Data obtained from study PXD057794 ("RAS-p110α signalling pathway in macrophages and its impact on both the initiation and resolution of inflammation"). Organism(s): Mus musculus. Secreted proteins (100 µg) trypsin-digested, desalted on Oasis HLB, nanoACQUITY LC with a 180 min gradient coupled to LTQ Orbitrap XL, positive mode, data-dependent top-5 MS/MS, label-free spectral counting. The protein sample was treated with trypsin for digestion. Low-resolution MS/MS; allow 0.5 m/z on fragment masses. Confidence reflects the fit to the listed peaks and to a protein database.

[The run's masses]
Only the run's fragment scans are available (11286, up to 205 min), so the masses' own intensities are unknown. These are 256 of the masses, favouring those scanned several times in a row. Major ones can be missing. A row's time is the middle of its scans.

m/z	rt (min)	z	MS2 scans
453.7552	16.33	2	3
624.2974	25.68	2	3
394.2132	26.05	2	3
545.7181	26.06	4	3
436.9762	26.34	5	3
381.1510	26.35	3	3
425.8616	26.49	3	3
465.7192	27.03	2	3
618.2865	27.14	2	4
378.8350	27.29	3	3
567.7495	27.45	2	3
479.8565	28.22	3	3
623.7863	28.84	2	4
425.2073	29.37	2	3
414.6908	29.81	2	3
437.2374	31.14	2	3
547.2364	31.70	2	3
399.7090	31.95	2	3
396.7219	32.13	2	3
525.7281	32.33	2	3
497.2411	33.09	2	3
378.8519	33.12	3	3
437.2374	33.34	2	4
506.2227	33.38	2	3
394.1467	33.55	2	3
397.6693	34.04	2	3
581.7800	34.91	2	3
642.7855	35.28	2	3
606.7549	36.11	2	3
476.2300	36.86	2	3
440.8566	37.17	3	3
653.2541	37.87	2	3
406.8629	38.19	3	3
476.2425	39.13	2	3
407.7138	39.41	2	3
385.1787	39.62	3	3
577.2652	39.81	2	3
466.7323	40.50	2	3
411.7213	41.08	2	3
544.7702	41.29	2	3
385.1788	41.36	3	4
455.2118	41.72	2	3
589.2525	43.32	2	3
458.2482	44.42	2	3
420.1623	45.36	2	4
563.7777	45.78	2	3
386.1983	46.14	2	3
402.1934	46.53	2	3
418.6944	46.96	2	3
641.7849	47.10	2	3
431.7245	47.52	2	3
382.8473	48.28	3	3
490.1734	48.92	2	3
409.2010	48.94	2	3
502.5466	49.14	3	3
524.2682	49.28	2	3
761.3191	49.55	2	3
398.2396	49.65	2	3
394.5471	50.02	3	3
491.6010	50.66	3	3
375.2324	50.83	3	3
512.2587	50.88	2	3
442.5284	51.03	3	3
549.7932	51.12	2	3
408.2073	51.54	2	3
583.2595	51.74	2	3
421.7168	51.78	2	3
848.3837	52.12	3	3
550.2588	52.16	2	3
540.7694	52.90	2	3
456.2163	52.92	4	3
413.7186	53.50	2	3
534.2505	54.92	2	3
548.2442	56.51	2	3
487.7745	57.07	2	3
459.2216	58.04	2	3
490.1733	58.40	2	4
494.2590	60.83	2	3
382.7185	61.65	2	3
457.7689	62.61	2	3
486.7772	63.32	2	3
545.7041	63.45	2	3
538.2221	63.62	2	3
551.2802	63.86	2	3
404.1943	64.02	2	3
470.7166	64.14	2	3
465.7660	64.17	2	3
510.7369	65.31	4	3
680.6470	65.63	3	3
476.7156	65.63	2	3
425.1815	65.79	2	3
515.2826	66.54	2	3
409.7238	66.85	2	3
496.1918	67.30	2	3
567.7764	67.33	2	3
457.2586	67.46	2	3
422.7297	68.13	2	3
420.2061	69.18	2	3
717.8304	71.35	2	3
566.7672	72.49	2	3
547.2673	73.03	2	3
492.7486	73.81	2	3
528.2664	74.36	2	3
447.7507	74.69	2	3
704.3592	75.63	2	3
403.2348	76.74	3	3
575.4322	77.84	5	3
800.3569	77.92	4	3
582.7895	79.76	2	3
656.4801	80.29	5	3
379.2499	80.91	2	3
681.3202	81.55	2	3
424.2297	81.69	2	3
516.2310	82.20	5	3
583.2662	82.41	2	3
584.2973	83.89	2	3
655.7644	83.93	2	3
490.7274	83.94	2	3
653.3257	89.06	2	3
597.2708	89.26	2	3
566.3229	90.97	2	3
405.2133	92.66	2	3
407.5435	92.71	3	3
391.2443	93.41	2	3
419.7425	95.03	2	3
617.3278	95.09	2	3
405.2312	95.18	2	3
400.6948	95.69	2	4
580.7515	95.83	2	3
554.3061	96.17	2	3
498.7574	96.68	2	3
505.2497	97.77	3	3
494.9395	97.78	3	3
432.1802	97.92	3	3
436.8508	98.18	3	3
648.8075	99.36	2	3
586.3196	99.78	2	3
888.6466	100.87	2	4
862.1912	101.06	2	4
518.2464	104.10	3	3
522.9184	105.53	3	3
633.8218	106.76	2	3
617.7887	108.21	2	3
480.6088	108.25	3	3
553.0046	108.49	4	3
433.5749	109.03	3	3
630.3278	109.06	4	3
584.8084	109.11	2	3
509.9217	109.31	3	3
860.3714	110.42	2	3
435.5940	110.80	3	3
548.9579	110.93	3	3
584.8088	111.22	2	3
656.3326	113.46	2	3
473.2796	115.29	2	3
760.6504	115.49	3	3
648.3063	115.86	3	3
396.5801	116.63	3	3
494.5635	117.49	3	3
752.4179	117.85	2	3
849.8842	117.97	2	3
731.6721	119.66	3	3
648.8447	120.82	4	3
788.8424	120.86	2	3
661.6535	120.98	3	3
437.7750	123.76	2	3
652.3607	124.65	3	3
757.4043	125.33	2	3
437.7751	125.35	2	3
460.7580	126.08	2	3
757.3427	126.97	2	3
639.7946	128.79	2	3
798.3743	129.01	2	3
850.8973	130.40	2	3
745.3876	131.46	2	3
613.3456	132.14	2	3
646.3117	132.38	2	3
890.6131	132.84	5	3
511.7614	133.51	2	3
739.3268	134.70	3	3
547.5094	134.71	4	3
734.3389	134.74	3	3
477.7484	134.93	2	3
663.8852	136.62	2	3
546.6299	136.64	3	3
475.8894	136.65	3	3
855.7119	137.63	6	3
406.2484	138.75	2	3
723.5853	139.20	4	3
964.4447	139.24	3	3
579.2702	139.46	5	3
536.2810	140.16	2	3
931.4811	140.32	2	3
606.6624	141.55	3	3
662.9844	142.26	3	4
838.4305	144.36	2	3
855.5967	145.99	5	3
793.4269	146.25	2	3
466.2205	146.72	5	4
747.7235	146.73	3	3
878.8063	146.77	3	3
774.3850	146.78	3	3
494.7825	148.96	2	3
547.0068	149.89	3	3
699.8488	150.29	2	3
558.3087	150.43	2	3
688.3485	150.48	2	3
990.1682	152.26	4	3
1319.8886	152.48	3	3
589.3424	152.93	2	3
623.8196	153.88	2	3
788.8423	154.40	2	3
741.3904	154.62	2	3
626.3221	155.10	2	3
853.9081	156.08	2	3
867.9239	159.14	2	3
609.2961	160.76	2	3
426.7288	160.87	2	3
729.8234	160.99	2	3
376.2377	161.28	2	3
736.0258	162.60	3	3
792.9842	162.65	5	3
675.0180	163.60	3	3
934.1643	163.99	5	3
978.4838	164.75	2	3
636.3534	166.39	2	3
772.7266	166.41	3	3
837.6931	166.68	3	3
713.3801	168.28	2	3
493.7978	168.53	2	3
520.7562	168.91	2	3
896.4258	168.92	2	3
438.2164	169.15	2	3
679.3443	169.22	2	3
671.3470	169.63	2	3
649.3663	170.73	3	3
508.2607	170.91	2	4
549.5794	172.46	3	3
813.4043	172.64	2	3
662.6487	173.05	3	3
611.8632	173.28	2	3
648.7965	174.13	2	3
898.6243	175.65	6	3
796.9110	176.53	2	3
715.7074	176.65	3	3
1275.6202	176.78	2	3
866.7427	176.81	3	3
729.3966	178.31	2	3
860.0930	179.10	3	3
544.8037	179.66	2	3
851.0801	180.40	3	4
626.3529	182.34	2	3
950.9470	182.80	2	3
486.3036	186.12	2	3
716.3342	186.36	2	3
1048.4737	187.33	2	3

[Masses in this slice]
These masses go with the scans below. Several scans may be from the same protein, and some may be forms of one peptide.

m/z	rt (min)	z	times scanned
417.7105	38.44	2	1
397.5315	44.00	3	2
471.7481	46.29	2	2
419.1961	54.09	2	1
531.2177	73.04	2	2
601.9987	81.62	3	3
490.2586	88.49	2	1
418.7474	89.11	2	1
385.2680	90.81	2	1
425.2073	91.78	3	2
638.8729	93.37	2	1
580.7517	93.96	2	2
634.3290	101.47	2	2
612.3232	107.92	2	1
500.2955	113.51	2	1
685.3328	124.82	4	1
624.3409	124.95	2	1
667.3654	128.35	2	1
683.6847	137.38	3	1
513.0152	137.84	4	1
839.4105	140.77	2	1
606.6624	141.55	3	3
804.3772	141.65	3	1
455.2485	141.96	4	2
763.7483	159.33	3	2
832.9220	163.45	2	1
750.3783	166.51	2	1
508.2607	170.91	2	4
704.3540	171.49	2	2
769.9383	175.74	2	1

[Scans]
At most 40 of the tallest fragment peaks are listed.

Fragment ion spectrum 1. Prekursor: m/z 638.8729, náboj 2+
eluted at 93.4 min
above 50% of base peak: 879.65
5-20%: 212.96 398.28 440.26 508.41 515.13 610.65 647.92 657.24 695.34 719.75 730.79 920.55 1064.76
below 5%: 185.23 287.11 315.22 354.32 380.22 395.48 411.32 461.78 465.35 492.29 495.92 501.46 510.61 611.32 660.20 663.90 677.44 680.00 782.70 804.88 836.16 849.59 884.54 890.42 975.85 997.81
Peptide matches:
  KLRLAIEDYR - 55%
Peak assignments: 695.34 [y_5] | 879.65 [y_7] | 440.26 [y_7++] | 398.28 [b_3] | 380.22 [b_3-H2O]

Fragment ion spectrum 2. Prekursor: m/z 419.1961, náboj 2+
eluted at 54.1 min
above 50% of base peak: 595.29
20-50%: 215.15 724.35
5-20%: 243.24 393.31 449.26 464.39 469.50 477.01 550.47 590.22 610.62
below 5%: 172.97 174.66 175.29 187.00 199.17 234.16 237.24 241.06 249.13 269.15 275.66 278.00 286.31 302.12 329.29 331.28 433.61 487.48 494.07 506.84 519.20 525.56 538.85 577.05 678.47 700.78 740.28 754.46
Peptide matches:
  IEMAMDK - 95%
Peak assignments: 393.31 [y_3] | 464.39 [y_4] | 595.29 [y_5] | 724.35 [y_6] | 243.24 [b_2] | 215.15 [a_2]

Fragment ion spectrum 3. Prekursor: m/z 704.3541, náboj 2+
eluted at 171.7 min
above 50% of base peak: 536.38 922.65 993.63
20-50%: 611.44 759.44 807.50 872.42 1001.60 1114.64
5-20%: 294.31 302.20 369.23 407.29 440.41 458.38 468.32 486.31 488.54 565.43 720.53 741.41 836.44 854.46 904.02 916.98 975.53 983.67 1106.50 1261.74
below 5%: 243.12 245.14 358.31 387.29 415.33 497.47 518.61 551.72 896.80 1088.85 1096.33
Peptide matches:
  GDELADSALEIFK - 99%
Peak assignments: 294.31 [y_2] | 407.29 [y_3] | 536.38 [y_4] | 720.53 [y_6] | 807.50 [y_7] | 922.65 [y_8] | 993.63 [y_9] | 497.47 [y_9++] | 302.20 [b_3] | 415.33 [b_4] | 486.31 [b_5] | 759.44 [b_8] | 872.42 [b_9] | 1001.60 [b_10] | 1114.64 [b_11] | 1261.74 [b_12] | 975.53 [y_9-H2O] | 488.54 [y_9-H2O++] | 468.32 [b_5-H2O] | 741.41 [b_8-H2O] | 854.46 [b_9-H2O] | 983.67 [b_10-H2O] | 387.29 [a_4] | 458.38 [a_5]

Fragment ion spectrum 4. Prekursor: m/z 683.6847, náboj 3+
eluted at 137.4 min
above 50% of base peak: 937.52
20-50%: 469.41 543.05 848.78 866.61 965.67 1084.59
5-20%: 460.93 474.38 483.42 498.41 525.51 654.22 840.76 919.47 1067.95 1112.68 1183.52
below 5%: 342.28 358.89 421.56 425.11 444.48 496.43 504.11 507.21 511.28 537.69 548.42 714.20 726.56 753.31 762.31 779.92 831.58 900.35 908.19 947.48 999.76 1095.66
Peptide matches:
  TDHGATGILVFPNDDLHVK - 90%
Peak assignments: 496.43 [y_4] | 726.56 [y_6] | 840.76 [y_7] | 937.52 [y_8] | 469.41 [y_8++] | 1084.59 [y_9] | 543.05 [y_9++] | 1183.52 [y_10] | 848.78 [y_16++] | 753.31 [b_8] | 866.61 [b_9] | 965.67 [b_10] | 483.42 [b_10++] | 1112.68 [b_11] | 919.47 [y_8-H2O]

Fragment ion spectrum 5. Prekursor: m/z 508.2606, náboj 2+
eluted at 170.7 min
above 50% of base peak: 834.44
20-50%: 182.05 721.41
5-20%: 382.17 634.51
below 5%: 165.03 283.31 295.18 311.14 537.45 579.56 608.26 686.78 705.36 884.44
Peptide matches:
  SPYLYPLY - 50%
Peak assignments: 182.05 [y_1] | 295.18 [y_2] | 721.41 [b_6] | 834.44 [b_7] | 165.03 [y_1-NH3]

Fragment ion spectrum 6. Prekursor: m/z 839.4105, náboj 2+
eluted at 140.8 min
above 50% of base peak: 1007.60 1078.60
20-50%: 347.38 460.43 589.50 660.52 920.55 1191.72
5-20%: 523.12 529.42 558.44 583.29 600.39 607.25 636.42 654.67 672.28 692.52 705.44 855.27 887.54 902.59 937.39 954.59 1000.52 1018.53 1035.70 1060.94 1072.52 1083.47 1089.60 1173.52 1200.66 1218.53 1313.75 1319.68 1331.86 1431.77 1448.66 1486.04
Peptide matches:
  TQEQLASEMAELTAR - 99%
Peak assignments: 347.38 [y_3] | 460.43 [y_4] | 589.50 [y_5] | 660.52 [y_6] | 920.55 [y_8] | 1007.60 [y_9] | 1078.60 [y_10] | 1191.72 [y_11] | 1319.68 [y_12] | 1448.66 [y_13] | 600.39 [b_5] | 887.54 [b_8] | 1018.53 [b_9] | 1089.60 [b_10] | 1218.53 [b_11] | 1331.86 [b_12] | 902.59 [y_8-H2O] | 1431.77 [y_13-NH3] | 583.29 [b_5-NH3] | 1000.52 [b_9-H2O] | 1072.52 [b_10-NH3] | 1200.66 [b_11-H2O] | 1313.75 [b_12-H2O]

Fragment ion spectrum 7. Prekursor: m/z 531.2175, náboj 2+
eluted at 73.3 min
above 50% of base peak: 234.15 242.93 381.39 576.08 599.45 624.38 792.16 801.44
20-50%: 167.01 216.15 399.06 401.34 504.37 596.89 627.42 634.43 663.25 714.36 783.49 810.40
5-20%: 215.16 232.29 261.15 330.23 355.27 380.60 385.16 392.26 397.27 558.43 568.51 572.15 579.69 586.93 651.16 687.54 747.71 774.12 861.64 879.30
Peptide matches:
  EMSDMSFSK - 99%
Peak assignments: 234.15 [y_2] | 381.39 [y_3] | 599.45 [y_5] | 714.36 [y_6] | 801.44 [y_7] | 401.34 [y_7++] | 261.15 [b_2] | 216.15 [y_2-H2O] | 783.49 [y_7-H2O] | 330.23 [b_3-H2O] | 663.25 [b_6-H2O] | 810.40 [b_7-H2O]

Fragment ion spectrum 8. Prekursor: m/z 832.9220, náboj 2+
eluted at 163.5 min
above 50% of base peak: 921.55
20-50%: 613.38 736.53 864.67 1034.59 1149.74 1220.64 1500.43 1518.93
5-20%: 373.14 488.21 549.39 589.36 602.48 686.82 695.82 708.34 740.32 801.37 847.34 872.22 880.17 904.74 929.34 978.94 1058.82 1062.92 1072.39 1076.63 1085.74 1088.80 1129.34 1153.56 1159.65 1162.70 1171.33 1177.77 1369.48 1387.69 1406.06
Peptide matches:
  VDTEADLGQFTDIIK - 99%
Peak assignments: 373.14 [y_3] | 589.36 [y_5] | 736.53 [y_6] | 864.67 [y_7] | 921.55 [y_8] | 1034.59 [y_9] | 1149.74 [y_10] | 1220.64 [y_11] | 801.37 [b_8] | 929.34 [b_9] | 1076.63 [b_10] | 1177.77 [b_11] | 1518.93 [b_14] | 847.34 [y_7-NH3] | 613.38 [b_6-H2O] | 1159.65 [b_11-H2O] | 1387.69 [b_13-H2O] | 488.21 [y_4 or a_5]

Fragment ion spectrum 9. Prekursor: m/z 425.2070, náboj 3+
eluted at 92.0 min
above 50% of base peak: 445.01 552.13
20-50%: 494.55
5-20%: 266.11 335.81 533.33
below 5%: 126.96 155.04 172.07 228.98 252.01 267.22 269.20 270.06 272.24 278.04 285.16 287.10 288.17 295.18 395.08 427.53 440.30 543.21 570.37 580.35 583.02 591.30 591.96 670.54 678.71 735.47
Peptide matches:
  GNDVAFHFNPR - 99%
Peak assignments: 272.24 [y_2] | 533.33 [y_4] | 335.81 [y_5++] | 494.55 [y_8++] | 552.13 [y_9++] | 172.07 [b_2] | 287.10 [b_3] | 269.20 [b_3-H2O] | 445.01 [y_7++ or b_8++]

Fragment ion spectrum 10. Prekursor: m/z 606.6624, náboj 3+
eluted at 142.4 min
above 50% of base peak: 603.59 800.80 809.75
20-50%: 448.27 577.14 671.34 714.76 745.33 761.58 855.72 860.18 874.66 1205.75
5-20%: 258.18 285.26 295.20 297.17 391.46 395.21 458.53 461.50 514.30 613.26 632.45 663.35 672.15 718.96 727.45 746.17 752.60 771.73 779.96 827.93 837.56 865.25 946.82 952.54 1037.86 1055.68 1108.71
Peptide matches:
  VTQFHPPHIEIQMLK - 99%
Peak assignments: 391.46 [y_3] | 632.45 [y_5] | 761.58 [y_6] | 874.66 [y_7] | 1108.71 [y_9] | 1205.75 [y_10] | 603.59 [y_10++] | 745.33 [y_12++] | 809.75 [y_13++] | 860.18 [y_14++] | 613.26 [b_5] | 714.76 [b_12++] | 779.96 [b_13++] | 395.21 [b_7-H2O++] | 448.27 [a_4 or y_11+++]

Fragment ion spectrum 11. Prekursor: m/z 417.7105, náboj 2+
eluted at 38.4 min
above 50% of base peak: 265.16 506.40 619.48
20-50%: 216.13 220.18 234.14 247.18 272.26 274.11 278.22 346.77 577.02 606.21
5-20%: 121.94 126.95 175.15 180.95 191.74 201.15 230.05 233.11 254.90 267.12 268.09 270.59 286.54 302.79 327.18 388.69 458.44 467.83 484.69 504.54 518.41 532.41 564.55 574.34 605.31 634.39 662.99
Peptide matches:
  SQLEMAR - 90%
Peak assignments: 175.15 [y_1] | 506.40 [y_4] | 619.48 [y_5] | 216.13 [b_2] | 458.44 [b_4]

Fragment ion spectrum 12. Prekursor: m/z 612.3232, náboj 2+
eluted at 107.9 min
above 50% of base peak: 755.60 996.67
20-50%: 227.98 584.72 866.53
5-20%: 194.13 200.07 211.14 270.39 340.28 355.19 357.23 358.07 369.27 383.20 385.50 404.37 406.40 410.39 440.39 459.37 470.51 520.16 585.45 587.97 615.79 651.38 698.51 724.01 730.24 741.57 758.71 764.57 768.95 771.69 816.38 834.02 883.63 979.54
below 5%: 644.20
Peptide matches:
  VQLQGLDLSHN - 99%
Peak assignments: 270.39 [y_2] | 357.23 [y_3] | 470.51 [y_4] | 585.45 [y_5] | 698.51 [y_6] | 755.60 [y_7] | 883.63 [y_8] | 996.67 [y_9] | 227.98 [b_2] | 340.28 [y_3-NH3] | 369.27 [y_7-H2O++] | 866.53 [y_8-NH3] | 979.54 [y_9-NH3] | 211.14 [b_2-NH3]

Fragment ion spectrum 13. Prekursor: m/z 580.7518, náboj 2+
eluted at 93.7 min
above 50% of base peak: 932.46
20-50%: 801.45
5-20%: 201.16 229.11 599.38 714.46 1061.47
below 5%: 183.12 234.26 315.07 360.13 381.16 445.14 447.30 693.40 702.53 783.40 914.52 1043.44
Relative to scan 7, this peptide measures about 99.07 Da heavier. Shared peaks include scan 7's y_2, y_3, y_5, y_6 and y_7.
Peptide matches:
  VEMSDMSFSK - 99%
Peak assignments: 234.26 [y_2] | 381.16 [y_3] | 599.38 [y_5] | 714.46 [y_6] | 801.45 [y_7] | 932.46 [y_8] | 1061.47 [y_9] | 229.11 [b_2] | 447.30 [b_4] | 693.40 [b_6] | 783.40 [y_7-H2O] | 914.52 [y_8-H2O] | 1043.44 [y_9-H2O] | 201.16 [a_2]

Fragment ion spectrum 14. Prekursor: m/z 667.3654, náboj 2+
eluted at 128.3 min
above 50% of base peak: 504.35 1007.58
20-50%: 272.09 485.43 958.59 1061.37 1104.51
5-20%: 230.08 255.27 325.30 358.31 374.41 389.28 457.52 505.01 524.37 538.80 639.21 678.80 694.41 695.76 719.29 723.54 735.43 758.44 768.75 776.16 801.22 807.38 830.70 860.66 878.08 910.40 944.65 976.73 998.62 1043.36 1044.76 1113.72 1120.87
Peptide matches:
  M(+15.99)LITIMGTVKPN - 85%
  MLITIM(+15.99)GTVKPN - 10%
Positional isomers that this scan does not fully resolve.
Peak assignments under the best match: 230.08 [y_2] | 358.31 [y_3] | 719.29 [b_6] | 1104.51 [b_10] | 758.44 [b_7-H2O] | 958.59 [b_9-H2O]

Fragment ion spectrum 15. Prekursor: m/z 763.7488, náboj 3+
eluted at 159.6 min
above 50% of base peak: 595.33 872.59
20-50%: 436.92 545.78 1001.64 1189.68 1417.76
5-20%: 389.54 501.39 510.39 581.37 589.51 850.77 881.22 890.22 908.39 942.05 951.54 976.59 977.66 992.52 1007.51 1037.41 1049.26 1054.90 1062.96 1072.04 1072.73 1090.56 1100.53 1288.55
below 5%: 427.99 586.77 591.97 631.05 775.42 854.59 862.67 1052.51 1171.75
Peptide matches:
  APVIEPSGPELVVEPGETVTLR - 90%
Peak assignments: 389.54 [y_3] | 589.51 [y_5] | 775.42 [y_7] | 872.59 [y_8] | 436.92 [y_8++] | 501.39 [y_9++] | 1100.53 [y_10] | 510.39 [b_5] | 1090.56 [b_11] | 545.78 [b_11++] | 1189.68 [b_12] | 595.33 [b_12++] | 1288.55 [b_13] | 1417.76 [b_14] | 854.59 [y_8-H2O] | 1072.73 [b_11-H2O] | 1171.75 [b_12-H2O] | 942.05 [b_19-H2O++] | 992.52 [b_20-H2O++] | 1049.26 [b_21-H2O++] | 1001.64 [y_9 or b_20++]

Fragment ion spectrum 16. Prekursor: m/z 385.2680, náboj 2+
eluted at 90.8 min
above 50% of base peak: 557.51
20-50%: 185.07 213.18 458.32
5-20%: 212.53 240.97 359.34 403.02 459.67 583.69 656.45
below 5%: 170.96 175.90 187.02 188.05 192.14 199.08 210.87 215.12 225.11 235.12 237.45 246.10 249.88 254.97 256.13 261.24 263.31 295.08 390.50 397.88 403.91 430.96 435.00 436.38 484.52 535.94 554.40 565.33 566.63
Peptide matches:
  LVVVLAR - 99%
Peak assignments: 246.10 [y_2] | 359.34 [y_3] | 458.32 [y_4] | 557.51 [y_5] | 656.45 [y_6] | 213.18 [b_2] | 185.07 [a_2]

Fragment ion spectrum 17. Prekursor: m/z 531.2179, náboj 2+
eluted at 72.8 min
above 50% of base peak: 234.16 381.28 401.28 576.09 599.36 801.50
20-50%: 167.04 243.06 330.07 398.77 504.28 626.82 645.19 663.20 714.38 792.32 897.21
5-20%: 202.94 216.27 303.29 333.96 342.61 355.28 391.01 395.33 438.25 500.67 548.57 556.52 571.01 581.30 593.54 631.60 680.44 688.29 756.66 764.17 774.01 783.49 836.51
The same precursor as scan 7. The peaks in common include scan 7's y_2, y_3, y_5, y_6, y_7 and y_7++.
Peptide matches:
  EMSDMSFSK - 99%
Peak assignments: 234.16 [y_2] | 381.28 [y_3] | 599.36 [y_5] | 714.38 [y_6] | 801.50 [y_7] | 401.28 [y_7++] | 216.27 [y_2-H2O] | 581.30 [y_5-H2O] | 243.06 [b_2-H2O] | 330.07 [b_3-H2O] | 663.20 [b_6-H2O]

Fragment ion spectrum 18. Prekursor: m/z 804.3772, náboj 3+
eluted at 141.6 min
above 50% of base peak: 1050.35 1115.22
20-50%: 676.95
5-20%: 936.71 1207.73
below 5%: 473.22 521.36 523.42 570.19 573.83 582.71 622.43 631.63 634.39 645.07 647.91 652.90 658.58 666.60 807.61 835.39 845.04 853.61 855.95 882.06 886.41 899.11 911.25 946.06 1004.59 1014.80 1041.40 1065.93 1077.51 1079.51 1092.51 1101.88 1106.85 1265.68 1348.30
Peptide matches:
  VGSTVHLIEPLDADEEGQHAMY - 99%
Peak assignments: 835.39 [y_7] | 1079.51 [y_9] | 807.61 [b_8] | 936.71 [b_9] | 631.63 [b_12++] | 853.61 [b_16++] | 946.06 [b_18++] | 1014.80 [b_19++] | 676.95 [b_19+++] | 1050.35 [b_20++] | 1115.22 [b_21++]

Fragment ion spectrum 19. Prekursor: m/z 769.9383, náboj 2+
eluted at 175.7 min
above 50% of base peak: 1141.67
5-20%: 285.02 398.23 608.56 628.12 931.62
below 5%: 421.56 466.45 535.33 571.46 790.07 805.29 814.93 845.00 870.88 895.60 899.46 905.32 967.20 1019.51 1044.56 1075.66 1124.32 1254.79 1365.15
Peptide matches:
  GVQIPLPEGINFVR - 99%
Peak assignments: 535.33 [y_4] | 931.62 [y_8] | 466.45 [y_8++] | 1044.56 [y_9] | 1141.67 [y_10] | 571.46 [y_10++] | 1254.79 [y_11] | 628.12 [y_11++] | 285.02 [b_3] | 398.23 [b_4] | 608.56 [b_6]

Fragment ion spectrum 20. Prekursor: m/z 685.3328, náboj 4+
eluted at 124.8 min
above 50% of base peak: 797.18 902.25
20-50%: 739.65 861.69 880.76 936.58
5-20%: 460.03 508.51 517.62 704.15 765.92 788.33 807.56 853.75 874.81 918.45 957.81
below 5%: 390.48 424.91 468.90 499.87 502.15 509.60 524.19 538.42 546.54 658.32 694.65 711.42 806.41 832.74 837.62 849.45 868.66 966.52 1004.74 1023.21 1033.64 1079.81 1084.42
Peptide matches:
  VGSTVHLIEPLDADEEGQHAMYQAK - 99%
Peak assignments: 711.42 [y_6] | 704.15 [y_12++] | 739.65 [y_13++] | 797.18 [y_14++] | 902.25 [y_16++] | 966.52 [y_17++] | 1023.21 [y_18++] | 1079.81 [y_19++] | 861.69 [y_23+++] | 880.76 [y_24+++] | 807.56 [b_8] | 936.58 [b_9] | 517.62 [b_10++ or y_9++] | 853.75 [b_16++ or y_15++]

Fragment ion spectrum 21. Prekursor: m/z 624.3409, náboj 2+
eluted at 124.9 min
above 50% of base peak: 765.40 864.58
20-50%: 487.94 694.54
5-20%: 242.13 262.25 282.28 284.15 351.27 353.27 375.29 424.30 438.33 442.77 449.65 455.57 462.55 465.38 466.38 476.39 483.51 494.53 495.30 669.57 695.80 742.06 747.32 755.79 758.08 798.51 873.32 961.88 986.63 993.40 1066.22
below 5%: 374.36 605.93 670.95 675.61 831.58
Peptide matches:
  AALQVADGFISR - 99%
Peak assignments: 262.25 [y_2] | 375.29 [y_3] | 694.54 [y_6] | 765.40 [y_7] | 864.58 [y_8] | 483.51 [b_5] | 669.57 [b_7] | 873.32 [b_9] | 986.63 [b_10] | 374.36 [y_7-H2O++] | 487.94 [y_9-H2O++] | 465.38 [b_5-H2O] | 466.38 [b_5-NH3] | 455.57 [a_5]

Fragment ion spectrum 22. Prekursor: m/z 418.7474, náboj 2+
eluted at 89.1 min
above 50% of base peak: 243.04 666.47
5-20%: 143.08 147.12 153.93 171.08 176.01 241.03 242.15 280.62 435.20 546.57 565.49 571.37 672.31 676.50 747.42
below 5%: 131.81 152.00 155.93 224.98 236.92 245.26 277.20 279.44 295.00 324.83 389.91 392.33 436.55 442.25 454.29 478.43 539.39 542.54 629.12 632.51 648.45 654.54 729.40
Peptide matches:
  AVTSLFAK - 98%
Peak assignments: 147.12 [y_1] | 478.43 [y_4] | 565.49 [y_5] | 666.47 [y_6] | 171.08 [b_2] | 648.45 [y_6-H2O] | 747.42 [y_7-H2O] | 454.29 [b_5-H2O] | 672.31 [b_7-H2O] | 143.08 [a_2]

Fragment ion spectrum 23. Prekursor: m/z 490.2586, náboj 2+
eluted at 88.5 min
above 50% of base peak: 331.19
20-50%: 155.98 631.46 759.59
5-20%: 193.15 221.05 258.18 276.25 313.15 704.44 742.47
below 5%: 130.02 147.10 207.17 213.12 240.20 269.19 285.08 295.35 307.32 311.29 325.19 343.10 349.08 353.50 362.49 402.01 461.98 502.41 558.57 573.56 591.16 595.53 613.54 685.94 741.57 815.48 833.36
Peptide matches:
  SNFELLEK - 70%
Peak assignments: 147.10 [y_1] | 276.25 [y_2] | 502.41 [y_4] | 631.46 [y_5] | 704.44 [b_6] | 258.18 [y_2-H2O] | 613.54 [y_5-H2O] | 331.19 [b_3-H2O] | 815.48 [b_7-H2O]

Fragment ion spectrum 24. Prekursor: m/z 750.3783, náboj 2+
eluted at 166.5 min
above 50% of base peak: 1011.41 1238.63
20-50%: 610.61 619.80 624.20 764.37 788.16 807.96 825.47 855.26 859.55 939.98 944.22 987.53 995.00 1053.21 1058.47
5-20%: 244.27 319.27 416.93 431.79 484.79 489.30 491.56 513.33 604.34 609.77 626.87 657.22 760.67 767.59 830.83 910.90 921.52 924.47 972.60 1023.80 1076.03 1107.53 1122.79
Peptide matches:
  TNPEAQALWQVVGS - 99%
Peak assignments: 489.30 [y_5] | 859.55 [y_8] | 987.53 [y_9] | 1058.47 [y_10] | 513.33 [b_5] | 825.47 [b_8] | 1011.41 [b_9] | 1238.63 [b_11] | 624.20 [b_6-NH3]

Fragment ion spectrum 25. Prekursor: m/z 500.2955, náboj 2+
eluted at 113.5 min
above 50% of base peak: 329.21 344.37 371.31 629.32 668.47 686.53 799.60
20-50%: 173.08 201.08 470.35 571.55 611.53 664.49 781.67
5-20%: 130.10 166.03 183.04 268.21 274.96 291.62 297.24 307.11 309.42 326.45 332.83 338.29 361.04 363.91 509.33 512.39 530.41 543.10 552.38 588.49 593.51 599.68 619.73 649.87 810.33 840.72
Peptide matches:
  SLLDTVPVR - 99%
Peak assignments: 371.31 [y_3] | 470.35 [y_4] | 571.55 [y_5] | 686.53 [y_6] | 799.60 [y_7] | 201.08 [b_2] | 530.41 [b_5] | 629.32 [b_6] | 512.39 [b_5-H2O] | 611.53 [b_6-H2O] | 173.08 [a_2]

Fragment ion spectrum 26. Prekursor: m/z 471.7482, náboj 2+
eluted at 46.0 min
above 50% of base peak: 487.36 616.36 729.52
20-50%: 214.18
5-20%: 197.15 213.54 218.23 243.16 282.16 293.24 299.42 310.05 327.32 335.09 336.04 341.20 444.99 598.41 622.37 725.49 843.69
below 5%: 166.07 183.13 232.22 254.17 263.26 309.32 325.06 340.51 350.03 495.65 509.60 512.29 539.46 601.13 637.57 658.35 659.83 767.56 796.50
Peptide matches:
  VNIEGPDAK - 99%
Peak assignments: 218.23 [y_2] | 487.36 [y_5] | 616.36 [y_6] | 729.52 [y_7] | 843.69 [y_8] | 214.18 [b_2] | 327.32 [b_3] | 725.49 [b_7] | 796.50 [b_8] | 598.41 [y_6-H2O] | 197.15 [b_2-NH3] | 309.32 [b_3-H2O] | 299.42 [a_3]

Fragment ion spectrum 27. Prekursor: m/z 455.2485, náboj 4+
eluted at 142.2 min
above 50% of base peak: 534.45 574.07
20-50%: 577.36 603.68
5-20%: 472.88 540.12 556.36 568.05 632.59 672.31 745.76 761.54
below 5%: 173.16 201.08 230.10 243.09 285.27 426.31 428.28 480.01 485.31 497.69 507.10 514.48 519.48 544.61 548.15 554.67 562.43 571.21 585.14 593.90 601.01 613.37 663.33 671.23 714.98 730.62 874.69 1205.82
Same neutral mass as scan 10, in a different charge state and at about the same time. Shared peaks include scan 10's y_5, y_6, y_7, y_10, y_10++ and y_12++.
Peptide matches:
  VTQFHPPHIEIQMLK - 99%
Peak assignments: 519.48 [y_4] | 632.59 [y_5] | 761.54 [y_6] | 874.69 [y_7] | 1205.82 [y_10] | 603.68 [y_10++] | 672.31 [y_11++] | 745.76 [y_12++] | 540.12 [y_13+++] | 574.07 [y_14+++] | 201.08 [b_2] | 472.88 [b_8++] | 593.90 [b_10++] | 585.14 [b_10-H2O++] | 534.45 [y_13-H2O+++ or y_13-NH3+++]

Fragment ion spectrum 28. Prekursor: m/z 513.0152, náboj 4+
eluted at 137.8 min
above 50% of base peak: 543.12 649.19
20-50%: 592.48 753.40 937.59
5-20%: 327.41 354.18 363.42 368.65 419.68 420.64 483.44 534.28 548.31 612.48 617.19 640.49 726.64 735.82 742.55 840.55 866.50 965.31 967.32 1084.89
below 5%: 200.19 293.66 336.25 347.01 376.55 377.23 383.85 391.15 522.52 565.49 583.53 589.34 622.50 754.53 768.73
The same neutral mass as scan 4, in a different charge state and at about the same time. The peaks in common include that scan's b_8, b_9, b_10++, y_6, y_7, y_8 and y_9++.
Peptide matches:
  TDHGATGILVFPNDDLHVK - 99%
Peak assignments: 726.64 [y_6] | 840.55 [y_7] | 937.59 [y_8] | 543.12 [y_9++] | 592.48 [y_10++] | 649.19 [y_11++] | 354.18 [b_3] | 640.49 [b_7] | 753.40 [b_8] | 866.50 [b_9] | 483.44 [b_10++] | 336.25 [b_3-H2O] | 565.49 [b_6-H2O] | 622.50 [b_7-H2O] | 754.53 [b_8 M+1]

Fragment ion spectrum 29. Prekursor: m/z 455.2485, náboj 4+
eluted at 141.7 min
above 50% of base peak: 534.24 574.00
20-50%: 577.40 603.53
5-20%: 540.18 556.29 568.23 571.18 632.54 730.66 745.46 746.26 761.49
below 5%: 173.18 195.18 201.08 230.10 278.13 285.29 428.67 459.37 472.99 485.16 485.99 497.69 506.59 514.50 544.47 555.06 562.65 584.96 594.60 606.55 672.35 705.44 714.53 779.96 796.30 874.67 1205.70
The same precursor as scan 27. The peaks in common include that scan's y_5, y_6, y_7, y_10, y_10++, y_12++, y_13+++ and y_14+++.
Peptide matches:
  VTQFHPPHIEIQMLK - 99%
Peak assignments: 632.54 [y_5] | 761.49 [y_6] | 874.67 [y_7] | 506.59 [y_8++] | 555.06 [y_9++] | 1205.70 [y_10] | 603.53 [y_10++] | 745.46 [y_12++] | 540.18 [y_13+++] | 574.00 [y_14+++] | 201.08 [b_2] | 472.99 [b_8++] | 779.96 [b_13++] | 534.24 [y_13-H2O+++] | 459.37 [b_4-NH3]

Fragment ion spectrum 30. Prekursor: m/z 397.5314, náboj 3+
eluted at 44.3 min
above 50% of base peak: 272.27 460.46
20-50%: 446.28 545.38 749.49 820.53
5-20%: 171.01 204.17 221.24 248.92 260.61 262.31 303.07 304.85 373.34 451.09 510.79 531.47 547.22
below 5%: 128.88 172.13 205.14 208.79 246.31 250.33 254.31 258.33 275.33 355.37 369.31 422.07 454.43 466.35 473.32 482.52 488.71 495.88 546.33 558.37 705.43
Peptide matches:
  VANFDEKDPR - 98%
Peak assignments: 272.27 [y_2] | 303.07 [y_7+++] | 510.79 [y_8++] | 171.01 [b_2] | 547.22 [b_5] | 460.46 [b_8++]

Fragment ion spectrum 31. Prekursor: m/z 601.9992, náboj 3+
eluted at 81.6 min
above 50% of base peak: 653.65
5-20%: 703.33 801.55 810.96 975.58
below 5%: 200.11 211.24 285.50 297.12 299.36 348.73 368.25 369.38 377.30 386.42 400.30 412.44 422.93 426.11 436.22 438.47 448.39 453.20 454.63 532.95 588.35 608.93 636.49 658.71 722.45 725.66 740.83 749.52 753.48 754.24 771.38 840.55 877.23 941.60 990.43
Peptide matches:
  AINTVLQPPANRPQER - 50%
Peak assignments: 653.65 [y_11++] | 703.33 [y_12++] | 753.48 [y_13++] | 801.55 [y_14-H2O++]

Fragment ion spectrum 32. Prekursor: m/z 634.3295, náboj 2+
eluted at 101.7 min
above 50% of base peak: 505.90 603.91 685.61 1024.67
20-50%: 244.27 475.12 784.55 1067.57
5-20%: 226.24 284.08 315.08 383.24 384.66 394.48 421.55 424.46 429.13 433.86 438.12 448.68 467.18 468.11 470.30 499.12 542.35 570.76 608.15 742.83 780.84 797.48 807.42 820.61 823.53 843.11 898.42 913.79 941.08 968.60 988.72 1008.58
Peptide matches:
  AEGPEVDVNLPK - 99%
Peak assignments: 244.27 [y_2] | 685.61 [y_6] | 784.55 [y_7] | 913.79 [y_8] | 505.90 [y_9++] | 1067.57 [y_10] | 797.48 [b_8] | 1024.67 [b_10] | 226.24 [y_2-H2O]

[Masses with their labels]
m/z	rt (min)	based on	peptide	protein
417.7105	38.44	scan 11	SQLEMAR	Msn
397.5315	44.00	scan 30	VANFDEKDPR	Gdi2
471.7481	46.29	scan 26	VNIEGPDAK	Ahnak
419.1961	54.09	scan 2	IEMAMDK	Lgmn
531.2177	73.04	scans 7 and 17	EMSDMSFSK	B2m
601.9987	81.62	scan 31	AINTVLQPPANRPQER (only a guess)	Tgfbi, if the peptide is right
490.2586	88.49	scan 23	SNFELLEK (uncertain)	-
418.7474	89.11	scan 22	AVTSLFAK	Hemoglobin fetal subunit beta (P02081) of Bos taurus (or a close relative), a contaminant
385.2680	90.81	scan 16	LVVVLAR	Hemoglobin fetal subunit beta (P02081) of Bos taurus (or a close relative), a contaminant
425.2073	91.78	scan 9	GNDVAFHFNPR	Lgals3
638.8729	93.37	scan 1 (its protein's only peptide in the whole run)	KLRLAIEDYR (uncertain)	Kazn, if the peptide is right (rests on one peptide)
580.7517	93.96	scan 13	VEMSDMSFSK	B2m
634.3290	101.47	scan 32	AEGPEVDVNLPK	Ahnak
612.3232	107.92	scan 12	VQLQGLDLSHN	Cd14
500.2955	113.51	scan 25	SLLDTVPVR	Pltp
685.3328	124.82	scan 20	VGSTVHLIEPLDADEEGQHAMYQAK	Adam8
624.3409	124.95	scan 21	AALQVADGFISR	Capg
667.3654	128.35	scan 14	M(+15.99)LITIMGTVKPN (site uncertain)	Lgals3
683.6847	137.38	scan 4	TDHGATGILVFPNDDLHVK	Lgmn
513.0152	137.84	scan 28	TDHGATGILVFPNDDLHVK	Lgmn
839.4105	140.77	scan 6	TQEQLASEMAELTAR	Msn
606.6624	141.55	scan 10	VTQFHPPHIEIQMLK	B2m
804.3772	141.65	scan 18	VGSTVHLIEPLDADEEGQHAMY	Adam8
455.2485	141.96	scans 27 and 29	VTQFHPPHIEIQMLK	B2m
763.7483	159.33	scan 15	APVIEPSGPELVVEPGETVTLR	Csf1r
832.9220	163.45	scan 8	VDTEADLGQFTDIIK	Cd14
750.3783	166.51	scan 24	TNPEAQALWQVVGS	Lgals3bp
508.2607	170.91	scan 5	SPYLYPLY (uncertain)	Gdi2 (or a close relative), if the peptide is right
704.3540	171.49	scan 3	GDELADSALEIFK	Tgfbi
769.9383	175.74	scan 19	GVQIPLPEGINFVR	Pltp

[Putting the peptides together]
- Scans 2, 4 and 28: 2 peptides of Legumain (Lgmn, O89017). These scans cover residues 148-166 and 423-429 of its 435 residues.
- Scans 6 and 11: 2 peptides of Moesin (Msn, P26041). These scans cover residues 413-427 and 429-435 of its 577 residues.
- Scans 7, 10, 13, 17, 27 and 29: 3 peptides of Beta-2-microglobulin (B2m, P01887). These scans cover residues 47-61 and 69-78 of its 119 residues.
- Scans 8 and 12: 2 peptides of Monocyte differentiation antigen CD14 (Cd14, P10810). These scans cover residues 69-83 and 245-255 of its 366 residues.
- Scans 9 and 14: 2 peptides of Galectin-3 (Lgals3, P16110). These scans cover residues 144-155 and 166-176 of its 264 residues.
- Scans 16 and 22: 2 peptides of Hemoglobin fetal subunit beta (P02081, Bos taurus), a common contaminant. These scans cover residues 9-16 and 109-115 of its 145 residues.
- Scans 18 and 20: 2 peptides of Disintegrin and metalloproteinase domain-containing protein 8 (Adam8, Q05910). These scans cover residues 131-155 of its 826 residues.
- Scans 19 and 25: 2 peptides of Phospholipid transfer protein (Pltp, P55065). These scans cover residues 198-206 and 433-446 of its 493 residues.
- Scans 26 and 32: 2 peptides of AHNAK nucleoprotein (Ahnak, E9Q616). These scans cover residues 763-774 and 1294-1302 of its 5656 residues.